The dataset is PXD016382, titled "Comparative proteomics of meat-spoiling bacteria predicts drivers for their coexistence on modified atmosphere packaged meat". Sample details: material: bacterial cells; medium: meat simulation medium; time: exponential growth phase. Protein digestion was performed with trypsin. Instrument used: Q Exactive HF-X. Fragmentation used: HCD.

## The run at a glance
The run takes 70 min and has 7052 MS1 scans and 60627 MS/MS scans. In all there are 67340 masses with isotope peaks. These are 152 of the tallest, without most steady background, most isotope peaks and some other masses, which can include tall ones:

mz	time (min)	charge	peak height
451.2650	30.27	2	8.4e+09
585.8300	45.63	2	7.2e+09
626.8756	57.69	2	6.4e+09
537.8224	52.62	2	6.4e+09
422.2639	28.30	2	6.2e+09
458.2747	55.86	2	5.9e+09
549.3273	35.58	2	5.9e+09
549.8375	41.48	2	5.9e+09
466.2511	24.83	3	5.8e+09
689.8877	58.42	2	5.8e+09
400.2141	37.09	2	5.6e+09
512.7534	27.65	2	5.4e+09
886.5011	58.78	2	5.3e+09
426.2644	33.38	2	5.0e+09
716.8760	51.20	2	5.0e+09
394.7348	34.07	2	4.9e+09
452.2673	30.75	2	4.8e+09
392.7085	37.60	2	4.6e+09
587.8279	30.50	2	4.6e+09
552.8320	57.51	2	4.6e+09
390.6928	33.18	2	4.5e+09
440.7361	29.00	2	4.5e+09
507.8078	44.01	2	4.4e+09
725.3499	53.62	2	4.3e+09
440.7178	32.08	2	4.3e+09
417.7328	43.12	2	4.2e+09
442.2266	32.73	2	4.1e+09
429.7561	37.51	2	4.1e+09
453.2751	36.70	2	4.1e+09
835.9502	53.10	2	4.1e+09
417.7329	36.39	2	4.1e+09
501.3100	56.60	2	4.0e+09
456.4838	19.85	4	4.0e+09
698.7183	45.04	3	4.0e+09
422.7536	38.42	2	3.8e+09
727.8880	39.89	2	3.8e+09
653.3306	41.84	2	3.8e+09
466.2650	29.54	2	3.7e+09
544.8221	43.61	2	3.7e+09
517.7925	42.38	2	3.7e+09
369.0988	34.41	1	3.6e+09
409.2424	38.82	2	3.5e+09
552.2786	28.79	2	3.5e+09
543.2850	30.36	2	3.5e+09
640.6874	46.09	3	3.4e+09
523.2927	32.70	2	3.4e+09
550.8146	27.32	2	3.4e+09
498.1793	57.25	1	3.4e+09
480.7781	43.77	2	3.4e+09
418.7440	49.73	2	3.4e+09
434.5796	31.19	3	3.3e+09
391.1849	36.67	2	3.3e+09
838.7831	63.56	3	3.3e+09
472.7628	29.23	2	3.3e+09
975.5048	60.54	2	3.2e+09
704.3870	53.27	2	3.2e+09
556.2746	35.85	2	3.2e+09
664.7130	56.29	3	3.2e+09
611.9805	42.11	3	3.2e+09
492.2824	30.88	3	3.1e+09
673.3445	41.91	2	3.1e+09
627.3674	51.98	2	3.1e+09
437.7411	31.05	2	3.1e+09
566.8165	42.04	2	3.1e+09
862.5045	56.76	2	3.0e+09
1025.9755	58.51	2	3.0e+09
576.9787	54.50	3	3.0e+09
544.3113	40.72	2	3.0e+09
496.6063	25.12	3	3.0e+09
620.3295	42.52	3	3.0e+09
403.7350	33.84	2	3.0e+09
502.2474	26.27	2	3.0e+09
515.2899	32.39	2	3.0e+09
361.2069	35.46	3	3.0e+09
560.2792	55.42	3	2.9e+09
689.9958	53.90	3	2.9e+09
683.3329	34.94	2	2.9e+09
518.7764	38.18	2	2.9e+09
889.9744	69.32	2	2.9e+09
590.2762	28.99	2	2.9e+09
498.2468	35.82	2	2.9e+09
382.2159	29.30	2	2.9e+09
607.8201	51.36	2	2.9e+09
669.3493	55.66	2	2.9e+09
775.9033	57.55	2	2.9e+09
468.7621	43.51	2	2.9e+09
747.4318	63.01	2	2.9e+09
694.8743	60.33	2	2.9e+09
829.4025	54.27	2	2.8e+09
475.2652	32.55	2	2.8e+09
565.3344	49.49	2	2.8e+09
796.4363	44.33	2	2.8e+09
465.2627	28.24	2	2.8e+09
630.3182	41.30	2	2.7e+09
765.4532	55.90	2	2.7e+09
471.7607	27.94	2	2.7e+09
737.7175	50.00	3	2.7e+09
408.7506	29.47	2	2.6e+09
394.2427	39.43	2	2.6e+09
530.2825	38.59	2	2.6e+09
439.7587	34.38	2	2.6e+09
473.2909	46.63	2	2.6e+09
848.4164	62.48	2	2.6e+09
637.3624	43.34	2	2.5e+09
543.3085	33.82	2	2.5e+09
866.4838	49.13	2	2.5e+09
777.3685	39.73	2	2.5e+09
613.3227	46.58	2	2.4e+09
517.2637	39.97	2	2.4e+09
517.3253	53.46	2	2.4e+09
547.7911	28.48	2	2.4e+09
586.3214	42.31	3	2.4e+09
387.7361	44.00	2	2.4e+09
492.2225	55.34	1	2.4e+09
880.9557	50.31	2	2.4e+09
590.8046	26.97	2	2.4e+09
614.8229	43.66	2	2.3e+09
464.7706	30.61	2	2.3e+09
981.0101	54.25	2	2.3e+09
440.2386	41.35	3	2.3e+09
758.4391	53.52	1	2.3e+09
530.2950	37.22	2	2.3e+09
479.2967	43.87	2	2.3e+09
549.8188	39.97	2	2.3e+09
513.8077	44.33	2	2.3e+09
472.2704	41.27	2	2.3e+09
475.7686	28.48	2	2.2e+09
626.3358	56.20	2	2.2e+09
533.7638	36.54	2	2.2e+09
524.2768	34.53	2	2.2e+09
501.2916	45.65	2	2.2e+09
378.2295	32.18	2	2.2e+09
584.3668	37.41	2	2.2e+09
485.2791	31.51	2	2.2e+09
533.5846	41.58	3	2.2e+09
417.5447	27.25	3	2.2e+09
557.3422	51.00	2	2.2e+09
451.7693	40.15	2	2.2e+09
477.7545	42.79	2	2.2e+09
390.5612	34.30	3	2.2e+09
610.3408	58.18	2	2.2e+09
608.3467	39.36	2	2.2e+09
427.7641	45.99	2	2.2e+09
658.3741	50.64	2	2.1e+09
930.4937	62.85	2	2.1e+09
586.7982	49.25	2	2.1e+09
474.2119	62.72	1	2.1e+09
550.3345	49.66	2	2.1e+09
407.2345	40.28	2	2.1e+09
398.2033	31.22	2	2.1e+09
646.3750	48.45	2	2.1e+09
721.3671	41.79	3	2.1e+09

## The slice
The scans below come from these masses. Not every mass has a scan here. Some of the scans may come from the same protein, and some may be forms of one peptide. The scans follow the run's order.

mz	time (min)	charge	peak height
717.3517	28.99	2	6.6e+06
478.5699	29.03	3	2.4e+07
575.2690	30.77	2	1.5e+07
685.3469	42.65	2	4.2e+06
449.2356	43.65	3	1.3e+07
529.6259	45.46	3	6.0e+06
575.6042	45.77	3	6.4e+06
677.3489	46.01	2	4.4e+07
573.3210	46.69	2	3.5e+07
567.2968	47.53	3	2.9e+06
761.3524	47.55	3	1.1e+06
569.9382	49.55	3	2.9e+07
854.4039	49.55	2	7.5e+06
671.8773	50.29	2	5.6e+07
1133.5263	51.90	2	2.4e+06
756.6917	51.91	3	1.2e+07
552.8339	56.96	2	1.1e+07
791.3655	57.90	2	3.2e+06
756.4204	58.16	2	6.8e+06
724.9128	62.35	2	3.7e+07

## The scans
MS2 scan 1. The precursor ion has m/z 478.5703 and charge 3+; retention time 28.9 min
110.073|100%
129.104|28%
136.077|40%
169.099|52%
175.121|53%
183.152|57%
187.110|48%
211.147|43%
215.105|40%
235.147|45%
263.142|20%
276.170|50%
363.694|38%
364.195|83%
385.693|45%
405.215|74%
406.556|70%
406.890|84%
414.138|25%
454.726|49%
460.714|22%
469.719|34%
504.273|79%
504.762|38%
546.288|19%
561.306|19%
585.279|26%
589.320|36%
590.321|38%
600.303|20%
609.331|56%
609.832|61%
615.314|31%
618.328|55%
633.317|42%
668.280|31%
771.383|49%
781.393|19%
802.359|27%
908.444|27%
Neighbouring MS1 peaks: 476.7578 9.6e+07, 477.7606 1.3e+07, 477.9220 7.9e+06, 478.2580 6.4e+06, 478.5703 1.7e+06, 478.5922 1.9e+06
Annotated peaks: y1 +R at 175.121, y2 +T at 276.170, y3 +E at 405.215, b6 at 802.359, y5-NH3 at 615.314
Best hit: QRWESDQVETR
Probability: 99%

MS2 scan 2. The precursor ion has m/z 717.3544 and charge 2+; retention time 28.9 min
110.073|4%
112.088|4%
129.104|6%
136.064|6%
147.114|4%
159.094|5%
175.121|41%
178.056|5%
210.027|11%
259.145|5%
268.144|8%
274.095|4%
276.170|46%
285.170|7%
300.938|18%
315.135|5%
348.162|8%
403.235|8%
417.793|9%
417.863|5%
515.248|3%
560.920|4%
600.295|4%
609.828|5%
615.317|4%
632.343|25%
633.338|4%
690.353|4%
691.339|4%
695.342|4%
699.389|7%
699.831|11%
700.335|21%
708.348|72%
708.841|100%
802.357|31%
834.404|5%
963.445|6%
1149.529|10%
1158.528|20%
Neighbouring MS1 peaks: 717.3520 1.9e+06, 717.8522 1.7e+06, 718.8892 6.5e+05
Same neutral mass as scan 1, in a different charge state and at about the same time. Recurring here: scan 1's b6, y1 and y2.
Annotated peaks: y1 +R at 175.121, y2 +T at 276.170, y5 +QVE at 632.343, y7 +SD at 834.404, y8 +E at 963.445, y9 +W at 1149.529, b2 +QR at 285.170, b4 +WE at 600.295, b6 +SD at 802.357, b8++ +QV at 515.248, b9 +E at 1158.528, y2-NH3 at 259.145, y5-NH3 at 615.317, b2-NH3 at 268.144, p-H2O++ at 708.348, p-NH3++ at 708.841, immonium R-NH3 at 112.088, immonium W at 159.094
Best hit: QRWESDQVETR
Probability: 99%

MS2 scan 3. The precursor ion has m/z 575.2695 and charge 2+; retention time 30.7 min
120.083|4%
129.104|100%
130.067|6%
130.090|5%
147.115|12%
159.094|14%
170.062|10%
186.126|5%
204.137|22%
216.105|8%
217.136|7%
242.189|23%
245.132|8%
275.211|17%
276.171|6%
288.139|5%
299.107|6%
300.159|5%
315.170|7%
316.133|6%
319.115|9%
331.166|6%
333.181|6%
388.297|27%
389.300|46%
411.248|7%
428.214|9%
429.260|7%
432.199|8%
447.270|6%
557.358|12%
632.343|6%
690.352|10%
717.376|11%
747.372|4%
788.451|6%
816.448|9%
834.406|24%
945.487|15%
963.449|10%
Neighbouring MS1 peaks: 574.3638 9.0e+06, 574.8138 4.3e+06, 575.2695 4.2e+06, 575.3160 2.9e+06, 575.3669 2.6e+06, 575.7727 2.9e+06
Relative to scan 2, the neutral mass is about 284.17 Da lighter. Shared peaks include that scan's y2, y5, y7 and y8. Moved by the same mass: that scan's b4 to 316.133 (b2 here).
Annotated peaks: y2 +TR at 276.171, y5 +QVE at 632.343, y6 +D at 747.372, y7 +S at 834.406, y8 +E at 963.449, b2 +WE at 316.133, a2 at 288.139, immonium W at 159.094
Best hit: WESDQVETR
Probability: 90%
Probably co-isolated: VRDFAQVEGK (2+), giving y1 at 147.115, y2 at 204.137, y3 at 333.181, b6 at 717.376, b7 at 816.448, b8 at 945.487

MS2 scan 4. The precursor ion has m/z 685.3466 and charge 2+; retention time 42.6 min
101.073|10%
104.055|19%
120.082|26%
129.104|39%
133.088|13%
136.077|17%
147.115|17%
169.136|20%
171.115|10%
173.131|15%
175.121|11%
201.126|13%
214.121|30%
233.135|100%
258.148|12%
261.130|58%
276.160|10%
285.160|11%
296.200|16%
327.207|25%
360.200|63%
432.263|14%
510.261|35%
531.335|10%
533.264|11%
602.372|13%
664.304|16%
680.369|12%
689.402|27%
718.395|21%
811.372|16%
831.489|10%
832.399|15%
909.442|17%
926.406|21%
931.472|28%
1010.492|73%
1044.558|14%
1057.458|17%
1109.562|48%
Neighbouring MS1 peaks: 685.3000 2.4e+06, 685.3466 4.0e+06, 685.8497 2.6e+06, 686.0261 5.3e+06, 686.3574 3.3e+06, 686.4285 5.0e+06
Annotated peaks: y1 +K at 147.115, y2 +E at 276.160, y4 +SF at 510.261, y6 +AV at 680.369, y8 +ND at 909.442, y9 +T at 1010.492, y10 +V at 1109.562, b2 +M[Oxidation]L at 261.130, b3 +V at 360.200, y1-H2O at 129.104, y2-H2O at 258.148, b3-CH4SO at 296.200, a2 at 233.135, internal AV at 171.115, internal VT-CO at 173.131, internal VT at 201.126, immonium M at 104.055, immonium F at 120.082
Best hit: M[Oxidation]LVTNDAVSFEK
Probability: 99%

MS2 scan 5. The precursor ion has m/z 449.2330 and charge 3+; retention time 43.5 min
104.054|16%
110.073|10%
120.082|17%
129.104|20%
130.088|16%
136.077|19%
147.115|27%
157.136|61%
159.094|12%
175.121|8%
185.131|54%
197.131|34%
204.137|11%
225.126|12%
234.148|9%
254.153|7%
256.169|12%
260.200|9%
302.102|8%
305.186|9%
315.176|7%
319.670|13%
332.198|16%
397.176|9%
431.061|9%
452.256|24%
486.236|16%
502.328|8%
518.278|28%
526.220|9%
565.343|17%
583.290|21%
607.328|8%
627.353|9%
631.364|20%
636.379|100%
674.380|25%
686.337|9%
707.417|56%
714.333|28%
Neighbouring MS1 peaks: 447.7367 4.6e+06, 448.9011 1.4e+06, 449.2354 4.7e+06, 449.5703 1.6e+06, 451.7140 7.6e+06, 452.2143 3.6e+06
Annotated peaks: y1 +K at 147.115, y2 +G at 204.137, y3 +Q at 332.198, y4 +W at 518.278, y5 +I at 631.364, b4 at 486.236, b5 +P at 583.290, b6 +M at 714.333, y1-H2O at 129.104, y1-NH3 at 130.088, a6 at 686.337, immonium M at 104.054, immonium W at 159.094
Best hit: DVRDPMIWQGK isolated at M+1
Probability: 99%

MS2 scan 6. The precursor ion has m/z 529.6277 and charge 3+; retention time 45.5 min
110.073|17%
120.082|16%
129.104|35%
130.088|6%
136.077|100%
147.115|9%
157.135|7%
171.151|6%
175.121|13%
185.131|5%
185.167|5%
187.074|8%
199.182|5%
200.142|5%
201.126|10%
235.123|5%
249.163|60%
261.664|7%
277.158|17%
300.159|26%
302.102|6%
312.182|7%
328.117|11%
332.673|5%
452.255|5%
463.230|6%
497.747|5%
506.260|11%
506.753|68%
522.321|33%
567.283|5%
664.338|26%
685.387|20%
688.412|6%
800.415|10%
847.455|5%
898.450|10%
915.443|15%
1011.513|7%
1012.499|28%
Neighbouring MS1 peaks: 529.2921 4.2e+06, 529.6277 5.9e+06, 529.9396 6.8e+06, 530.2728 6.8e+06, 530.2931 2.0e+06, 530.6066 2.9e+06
Annotated peaks: y1 +K at 147.115, y4 +GFT at 452.255, y5 +N[Deamidated] at 567.283, y6 +P at 664.338, y6++ at 332.673, y8 +PH at 898.450, b6 at 688.412, y1-H2O at 129.104, y1-NH3 at 130.088, immonium H at 110.073, immonium F at 120.082
Best hit: KLGELFPHPN[Deamidated]GFTK isolated at M+1
Probability: 40%

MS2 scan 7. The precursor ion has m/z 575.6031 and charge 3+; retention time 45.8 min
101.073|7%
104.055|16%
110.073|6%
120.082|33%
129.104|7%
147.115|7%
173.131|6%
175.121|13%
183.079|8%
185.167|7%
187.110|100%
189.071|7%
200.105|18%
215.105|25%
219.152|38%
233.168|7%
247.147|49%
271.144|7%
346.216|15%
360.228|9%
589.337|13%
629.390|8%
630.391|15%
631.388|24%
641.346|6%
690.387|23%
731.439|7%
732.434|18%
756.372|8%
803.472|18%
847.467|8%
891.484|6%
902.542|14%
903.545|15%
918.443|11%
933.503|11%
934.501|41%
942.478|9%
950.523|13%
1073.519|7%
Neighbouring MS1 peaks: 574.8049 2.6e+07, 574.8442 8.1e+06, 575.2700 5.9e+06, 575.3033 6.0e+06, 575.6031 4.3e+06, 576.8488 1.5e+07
Annotated peaks: no ion series assigned
Best hit: no peptide assigned

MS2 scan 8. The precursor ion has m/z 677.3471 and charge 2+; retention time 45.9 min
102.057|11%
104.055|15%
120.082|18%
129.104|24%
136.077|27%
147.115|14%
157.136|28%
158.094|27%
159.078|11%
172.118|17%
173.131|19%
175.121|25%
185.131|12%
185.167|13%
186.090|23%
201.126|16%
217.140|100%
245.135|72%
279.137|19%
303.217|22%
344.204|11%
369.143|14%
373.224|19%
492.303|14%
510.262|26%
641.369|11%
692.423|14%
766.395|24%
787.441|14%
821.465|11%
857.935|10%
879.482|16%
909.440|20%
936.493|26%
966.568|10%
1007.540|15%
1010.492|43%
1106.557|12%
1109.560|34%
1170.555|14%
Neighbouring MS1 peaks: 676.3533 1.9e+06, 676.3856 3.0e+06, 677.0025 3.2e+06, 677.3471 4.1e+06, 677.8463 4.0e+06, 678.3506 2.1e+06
Compared with scan 4, the neutral mass is about 16.00 Da lighter. The peaks in common include that scan's y1, y4, y8, y9 and y10. Shifted by that mass: scan 4's b2 to 245.135, b3 to 344.204.
Annotated peaks: y1 +K at 147.115, y4 +SFE at 510.262, y8 at 909.440, y9 +T at 1010.492, y10 +V at 1109.560, b2 +ML at 245.135, b3 +V at 344.204, y1-H2O at 129.104, a2 at 217.140, internal VT-CO at 173.131, internal VT at 201.126, immonium E at 102.057, immonium M at 104.055, immonium F at 120.082
Best hit: MLVTNDAVSFEK
Probability: 90%

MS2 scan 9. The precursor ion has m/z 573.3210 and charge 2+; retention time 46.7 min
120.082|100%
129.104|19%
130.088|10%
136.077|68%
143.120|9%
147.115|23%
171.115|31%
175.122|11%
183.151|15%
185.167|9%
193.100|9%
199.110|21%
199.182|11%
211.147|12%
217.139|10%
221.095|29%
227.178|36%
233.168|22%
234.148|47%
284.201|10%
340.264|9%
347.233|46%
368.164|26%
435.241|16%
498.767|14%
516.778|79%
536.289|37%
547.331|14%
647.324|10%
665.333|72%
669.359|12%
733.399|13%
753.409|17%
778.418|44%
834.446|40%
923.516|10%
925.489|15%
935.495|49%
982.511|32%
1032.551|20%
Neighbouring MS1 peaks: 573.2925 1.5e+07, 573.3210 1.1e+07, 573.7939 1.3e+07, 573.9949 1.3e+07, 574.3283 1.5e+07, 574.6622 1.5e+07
Annotated peaks: y1 +K at 147.115, y4 +WTI at 547.331, y6 +AD at 733.399, y7 +T at 834.446, y8 +T at 935.495, y9 +P at 1032.551, y9++ at 516.778, b2 +IP at 211.147, y1-H2O at 129.104, y1-NH3 at 130.088, a2 at 183.151, a3 at 284.201
Best hit: IPTTADWTIK
Probability: 99%

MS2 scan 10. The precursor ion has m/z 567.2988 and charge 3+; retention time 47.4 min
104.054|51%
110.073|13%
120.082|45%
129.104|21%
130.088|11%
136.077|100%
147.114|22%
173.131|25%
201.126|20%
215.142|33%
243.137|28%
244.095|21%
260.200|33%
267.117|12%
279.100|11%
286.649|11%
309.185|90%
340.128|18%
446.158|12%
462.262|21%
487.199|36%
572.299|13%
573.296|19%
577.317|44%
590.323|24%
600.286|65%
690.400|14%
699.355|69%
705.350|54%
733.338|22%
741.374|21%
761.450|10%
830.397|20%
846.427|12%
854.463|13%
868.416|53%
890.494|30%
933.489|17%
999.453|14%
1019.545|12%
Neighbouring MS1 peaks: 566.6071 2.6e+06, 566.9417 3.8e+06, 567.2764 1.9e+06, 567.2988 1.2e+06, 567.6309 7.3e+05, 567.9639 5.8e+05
Annotated peaks: y1 +K at 147.114, y7 at 741.374, y8 +L at 854.463, b6 at 733.338, b7 +I at 846.427, y1-H2O at 129.104, y1-NH3 at 130.088, a6 at 705.350, immonium H at 110.073, immonium F at 120.082, immonium Y at 136.077
Best hit: N[Deamidated]GHYFLILGAQHSNK
Probability: 65%

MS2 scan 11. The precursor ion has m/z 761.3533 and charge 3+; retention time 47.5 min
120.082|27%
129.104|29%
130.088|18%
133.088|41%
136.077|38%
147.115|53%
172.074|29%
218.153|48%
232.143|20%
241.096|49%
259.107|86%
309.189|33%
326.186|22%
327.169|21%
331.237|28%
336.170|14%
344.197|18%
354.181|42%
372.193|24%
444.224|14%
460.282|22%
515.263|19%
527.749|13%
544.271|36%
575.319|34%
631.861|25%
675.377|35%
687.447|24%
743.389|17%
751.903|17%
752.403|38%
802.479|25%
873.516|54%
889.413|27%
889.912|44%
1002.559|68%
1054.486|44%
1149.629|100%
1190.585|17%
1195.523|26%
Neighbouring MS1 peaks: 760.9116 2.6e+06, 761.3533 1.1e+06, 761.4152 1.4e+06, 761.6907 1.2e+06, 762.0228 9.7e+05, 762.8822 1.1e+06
Annotated peaks: y2 +GR at 232.143, y4 +PD at 444.224, y5 +A at 515.263, y10++ at 544.271, b10 at 1195.523, immonium F at 120.082, immonium Y at 136.077
Best hit: EVDHGFEFYAPQTM[Oxidation]VAPDGR
Probability: 60%

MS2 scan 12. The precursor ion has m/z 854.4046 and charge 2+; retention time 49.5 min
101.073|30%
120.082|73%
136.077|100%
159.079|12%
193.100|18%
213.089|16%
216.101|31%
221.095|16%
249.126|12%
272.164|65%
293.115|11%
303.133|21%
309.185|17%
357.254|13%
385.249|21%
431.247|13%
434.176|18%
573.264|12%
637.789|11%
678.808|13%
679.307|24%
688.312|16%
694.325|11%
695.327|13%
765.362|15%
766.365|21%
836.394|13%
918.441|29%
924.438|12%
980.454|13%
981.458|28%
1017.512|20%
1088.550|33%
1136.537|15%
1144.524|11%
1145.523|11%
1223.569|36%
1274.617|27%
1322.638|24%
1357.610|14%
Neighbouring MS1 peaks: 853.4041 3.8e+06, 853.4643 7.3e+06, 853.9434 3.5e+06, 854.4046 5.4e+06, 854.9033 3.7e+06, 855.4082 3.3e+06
Annotated peaks: y3 +HFK at 431.247, y8 at 918.441, y9 +V at 1017.512, y10 +A at 1088.550, b3 +SSQ at 303.133, b4 +M at 434.176, immonium Q at 101.073, immonium F at 120.082
Best hit: SSQMWAVSDDGIHFK
Probability: 90%
Probably co-isolated: TGLIVSGDQFVQDEAK (2+), giving b2 at 159.079, b3 at 272.164, b4 at 385.249, y10 at 1136.537, y11 at 1223.569, y12 at 1322.638

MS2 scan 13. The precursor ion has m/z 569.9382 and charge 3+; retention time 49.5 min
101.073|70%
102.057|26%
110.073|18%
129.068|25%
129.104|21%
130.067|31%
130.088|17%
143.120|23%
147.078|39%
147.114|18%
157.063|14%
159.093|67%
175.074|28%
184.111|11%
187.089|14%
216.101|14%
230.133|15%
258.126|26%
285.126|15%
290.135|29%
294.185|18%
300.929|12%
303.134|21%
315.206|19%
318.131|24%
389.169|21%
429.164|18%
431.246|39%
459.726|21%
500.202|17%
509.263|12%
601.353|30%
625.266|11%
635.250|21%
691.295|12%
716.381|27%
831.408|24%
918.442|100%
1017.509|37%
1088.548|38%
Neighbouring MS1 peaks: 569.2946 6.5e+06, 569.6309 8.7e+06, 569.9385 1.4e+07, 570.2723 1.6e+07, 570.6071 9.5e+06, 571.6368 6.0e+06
The same neutral mass as scan 12, in a different charge state and at about the same time. The peaks in common include that scan's b3, y3, y8, y9 and y10.
Annotated peaks: y1 +K at 147.114, y2 +F at 294.185, y3 +H at 431.246, y5 +GI at 601.353, y6 +D at 716.381, y7 +D at 831.408, y8 +S at 918.442, y8++ at 459.726, y9 +V at 1017.509, y9++ at 509.263, y10 +A at 1088.548, b2 +SS at 175.074, b3 +Q at 303.134, b6 +MWA at 691.295, y1-H2O at 129.104, y1-NH3 at 130.088, b2-H2O at 157.063, b3-H2O at 285.126, a2 at 147.078, internal SQ at 216.101, internal WA-CO at 230.133, internal WA at 258.126, internal MW-CO at 290.135, internal MW at 318.131, internal MWA at 389.169, immonium Q at 101.073, immonium H at 110.073, immonium W at 159.093
Best hit: SSQMWAVSDDGIHFK
Probability: 99%

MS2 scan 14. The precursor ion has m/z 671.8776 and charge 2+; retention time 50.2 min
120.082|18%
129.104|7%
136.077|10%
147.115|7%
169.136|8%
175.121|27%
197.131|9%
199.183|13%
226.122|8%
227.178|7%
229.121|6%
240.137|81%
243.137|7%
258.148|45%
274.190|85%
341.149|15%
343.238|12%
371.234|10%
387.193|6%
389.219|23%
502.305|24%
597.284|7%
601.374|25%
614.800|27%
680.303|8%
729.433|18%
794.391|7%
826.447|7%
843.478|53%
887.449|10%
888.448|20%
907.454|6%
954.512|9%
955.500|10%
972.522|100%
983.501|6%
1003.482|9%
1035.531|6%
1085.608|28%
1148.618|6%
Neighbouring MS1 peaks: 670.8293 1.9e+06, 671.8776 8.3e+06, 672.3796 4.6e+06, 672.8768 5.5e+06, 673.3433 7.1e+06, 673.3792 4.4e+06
Annotated peaks: y1 +R at 175.121, y2 +V at 274.190, y3 +D at 389.219, y4 +L at 502.305, y5 +V at 601.374, y6 +Q at 729.433, y7 +N at 843.478, y8 +E at 972.522, y9 +I at 1085.608, b3 +GSL at 258.148, b4 +I at 371.234, y7-NH3 at 826.447, y8-H2O at 954.512, y8-NH3 at 955.500, b3-H2O at 240.137, a4 at 343.238, internal LI-CO at 199.183, internal LI at 227.178, internal LD at 229.121, internal IE at 243.137
Best hit: GSLIENQVLDVR
Probability: 99%

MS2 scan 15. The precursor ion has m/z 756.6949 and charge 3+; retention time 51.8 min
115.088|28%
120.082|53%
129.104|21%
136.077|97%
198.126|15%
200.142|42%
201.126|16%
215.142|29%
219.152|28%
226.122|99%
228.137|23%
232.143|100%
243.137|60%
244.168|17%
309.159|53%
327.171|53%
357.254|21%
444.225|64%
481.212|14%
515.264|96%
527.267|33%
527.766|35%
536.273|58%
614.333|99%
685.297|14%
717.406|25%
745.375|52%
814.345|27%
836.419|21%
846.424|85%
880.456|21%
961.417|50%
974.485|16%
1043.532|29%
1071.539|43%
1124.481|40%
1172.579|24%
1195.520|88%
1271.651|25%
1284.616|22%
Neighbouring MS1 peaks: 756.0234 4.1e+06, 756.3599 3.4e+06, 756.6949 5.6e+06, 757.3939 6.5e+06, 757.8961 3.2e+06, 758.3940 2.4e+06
Annotated peaks: y2 +GR at 232.143, y4 +PD at 444.225, y5 +A at 515.264, y6 +V at 614.333, y7 +M at 745.375, y8 +T at 846.424, y9 +Q at 974.485, y10 +P at 1071.539, y10++ at 536.273, b4 at 481.212, b6 +GF at 685.297, b7 +E at 814.345, b8 +F at 961.417, b9 +Y at 1124.481, b10 +A at 1195.520, y10-H2O++ at 527.267, a2 at 201.126, internal PQ-CO at 198.126, internal PQ at 226.122, internal PQT-H2O at 309.159, internal PQT at 327.171, immonium F at 120.082, immonium Y at 136.077, y10-H2O++ isotope at 527.766
Best hit: EVDHGFEFYAPQTMVAPDGR isolated at M+2
Probability: 99%

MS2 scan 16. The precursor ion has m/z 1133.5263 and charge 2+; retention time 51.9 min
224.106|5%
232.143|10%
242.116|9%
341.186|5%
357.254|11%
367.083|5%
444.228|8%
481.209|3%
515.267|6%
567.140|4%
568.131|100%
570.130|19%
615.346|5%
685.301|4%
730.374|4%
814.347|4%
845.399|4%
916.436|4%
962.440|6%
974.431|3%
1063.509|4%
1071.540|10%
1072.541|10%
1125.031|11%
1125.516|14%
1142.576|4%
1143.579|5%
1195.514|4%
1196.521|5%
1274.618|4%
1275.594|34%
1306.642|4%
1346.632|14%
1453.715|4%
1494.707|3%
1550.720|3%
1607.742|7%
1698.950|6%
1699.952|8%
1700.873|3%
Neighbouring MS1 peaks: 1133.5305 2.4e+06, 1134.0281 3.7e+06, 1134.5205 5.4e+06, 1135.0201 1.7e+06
Annotated peaks: y2 +GR at 232.143, y4 +PD at 444.228, y5 +A at 515.267, y10 at 1071.540, y11 +A at 1142.576, b4 at 481.209, b6 +GF at 685.301, b7 +E at 814.347, b10 +FYA at 1195.514, y10 isotope at 1072.541, y11 isotope at 1143.579, b10 isotope at 1196.521
Best hit: EVDHGFEFYAPQTMVAPDGR
Probability: 90%

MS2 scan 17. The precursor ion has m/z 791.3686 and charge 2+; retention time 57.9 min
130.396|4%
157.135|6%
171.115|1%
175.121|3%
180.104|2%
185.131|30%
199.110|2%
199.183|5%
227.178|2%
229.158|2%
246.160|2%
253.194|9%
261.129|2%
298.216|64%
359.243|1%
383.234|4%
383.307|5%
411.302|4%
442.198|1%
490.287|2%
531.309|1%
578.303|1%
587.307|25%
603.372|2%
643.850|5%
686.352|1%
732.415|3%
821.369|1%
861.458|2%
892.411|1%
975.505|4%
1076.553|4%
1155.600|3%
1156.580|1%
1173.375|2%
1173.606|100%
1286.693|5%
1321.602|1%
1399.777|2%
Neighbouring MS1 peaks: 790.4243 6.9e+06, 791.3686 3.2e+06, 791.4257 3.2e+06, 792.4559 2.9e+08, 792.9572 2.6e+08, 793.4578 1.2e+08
Annotated peaks: y1 +R at 175.121, y7 at 821.369, y8 +A at 892.411, y11 +WGW at 1321.602, b2 +IM[Oxidation] at 261.129
Best hit: IM[Oxidation]WGWAGMMTPER
Probability: 90%

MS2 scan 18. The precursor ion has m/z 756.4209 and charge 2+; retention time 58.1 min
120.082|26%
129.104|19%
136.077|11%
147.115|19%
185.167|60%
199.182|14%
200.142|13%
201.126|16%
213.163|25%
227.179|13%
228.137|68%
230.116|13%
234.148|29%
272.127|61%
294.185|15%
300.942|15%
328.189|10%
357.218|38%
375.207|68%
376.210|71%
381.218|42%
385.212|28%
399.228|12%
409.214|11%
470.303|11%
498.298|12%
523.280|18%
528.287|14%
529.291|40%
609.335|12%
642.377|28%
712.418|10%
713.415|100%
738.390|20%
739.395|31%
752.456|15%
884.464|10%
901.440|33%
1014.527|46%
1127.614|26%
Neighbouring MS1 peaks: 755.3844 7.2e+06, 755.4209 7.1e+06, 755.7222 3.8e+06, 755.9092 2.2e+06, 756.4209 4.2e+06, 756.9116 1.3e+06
Annotated peaks: y1 +K at 147.115, y2 +F at 294.185, y3 +D at 409.214, y5 +SI at 609.335, y7 +YE at 901.440, y8 +I at 1014.527, y9 +I at 1127.614, b3 +VGD at 272.127, b4 +I at 385.212, b5 +I at 498.298, a2 at 129.104, a4 at 357.218, a5 at 470.303, internal GDII at 399.228, immonium F at 120.082, immonium Y at 136.077
Best hit: VGDIIIYESIDFK
Probability: 90%

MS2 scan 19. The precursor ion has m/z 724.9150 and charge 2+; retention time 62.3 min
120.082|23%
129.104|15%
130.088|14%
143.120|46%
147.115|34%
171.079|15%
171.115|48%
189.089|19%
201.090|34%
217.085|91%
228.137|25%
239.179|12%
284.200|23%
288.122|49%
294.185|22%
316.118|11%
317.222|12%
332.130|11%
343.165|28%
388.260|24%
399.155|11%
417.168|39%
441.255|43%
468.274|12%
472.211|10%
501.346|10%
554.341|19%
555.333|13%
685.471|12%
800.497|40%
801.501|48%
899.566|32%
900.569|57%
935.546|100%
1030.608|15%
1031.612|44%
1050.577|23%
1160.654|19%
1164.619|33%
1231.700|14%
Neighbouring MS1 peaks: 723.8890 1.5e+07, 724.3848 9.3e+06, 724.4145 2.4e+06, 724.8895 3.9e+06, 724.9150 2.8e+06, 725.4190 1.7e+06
Annotated peaks: y1 +K at 147.115, y2 +F at 294.185, y3 +F at 441.255, y4 +I at 554.341, y8 at 935.546, y8++ at 468.274, y9 +D at 1050.577, y10 +N at 1164.619, b2 +GL at 171.115, b3 +L at 284.200, y1-H2O at 129.104, y1-NH3 at 130.088, a2 at 143.120, internal LND at 343.165, immonium F at 120.082
Best hit: GLLNDPNGLIFFK isolated at M+1
Probability: 99%

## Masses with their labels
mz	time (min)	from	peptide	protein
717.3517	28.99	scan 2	QRWESDQVETR	Sucrose-6-phosphate hydrolase (A0AB35FXG6)
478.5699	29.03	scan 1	QRWESDQVETR	Sucrose-6-phosphate hydrolase (A0AB35FXG6)
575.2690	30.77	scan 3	WESDQVETR	Sucrose-6-phosphate hydrolase (A0AB35FXG6)
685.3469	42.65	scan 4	M[Oxidation]LVTNDAVSFEK	Sucrose-6-phosphate hydrolase (A0AB35FXG6)
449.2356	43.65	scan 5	DVRDPMIWQGK isolated at M+1	Sucrose-6-phosphate hydrolase (A0AB35FXG6)
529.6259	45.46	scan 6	KLGELFPHPN[Deamidated]GFTK isolated at M+1 (only a guess)	Sucrose-6-phosphate hydrolase (A0AB35FXG6), if the peptide is right
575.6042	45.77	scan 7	unknown	-
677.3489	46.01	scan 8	MLVTNDAVSFEK	Sucrose-6-phosphate hydrolase (A0AB35FXG6)
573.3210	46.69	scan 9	IPTTADWTIK	Sucrose-6-phosphate hydrolase (A0AB35FXG6)
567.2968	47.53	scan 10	N[Deamidated]GHYFLILGAQHSNK (uncertain)	Sucrose-6-phosphate hydrolase (A0AB35FXG6), if the peptide is right
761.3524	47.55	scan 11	EVDHGFEFYAPQTM[Oxidation]VAPDGR (uncertain)	Sucrose-6-phosphate hydrolase (A0AB35FXG6), if the peptide is right
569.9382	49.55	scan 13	SSQMWAVSDDGIHFK	Sucrose-6-phosphate hydrolase (A0AB35FXG6)
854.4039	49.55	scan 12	SSQMWAVSDDGIHFK	Sucrose-6-phosphate hydrolase (A0AB35FXG6)
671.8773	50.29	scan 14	GSLIENQVLDVR	Sucrose-6-phosphate hydrolase (A0AB35FXG6)
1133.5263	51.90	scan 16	EVDHGFEFYAPQTMVAPDGR	Sucrose-6-phosphate hydrolase (A0AB35FXG6)
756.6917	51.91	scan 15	EVDHGFEFYAPQTMVAPDGR isolated at M+2	Sucrose-6-phosphate hydrolase (A0AB35FXG6)
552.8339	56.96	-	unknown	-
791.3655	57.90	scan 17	IM[Oxidation]WGWAGMMTPER	Sucrose-6-phosphate hydrolase (A0AB35FXG6)
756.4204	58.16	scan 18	VGDIIIYESIDFK	Sucrose-6-phosphate hydrolase (A0AB35FXG6)
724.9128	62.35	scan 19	GLLNDPNGLIFFK isolated at M+1	Sucrose-6-phosphate hydrolase (A0AB35FXG6)

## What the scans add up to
- Scans 1, 2, 3, 4, 5, 8, 9, 12, 13, 14, 15, 16, 17, 18 and 19: 11 peptides of Sucrose-6-phosphate hydrolase (KII88_00985, A0AB35FXG6). These scans cover residues 1-12, 20-32, 113-127, 142-152, 168-180, 186-197, 259-278, 280-292, 349-358 and 377-387 of its 421 residues. Scans 6, 10 and 11 may belong here too.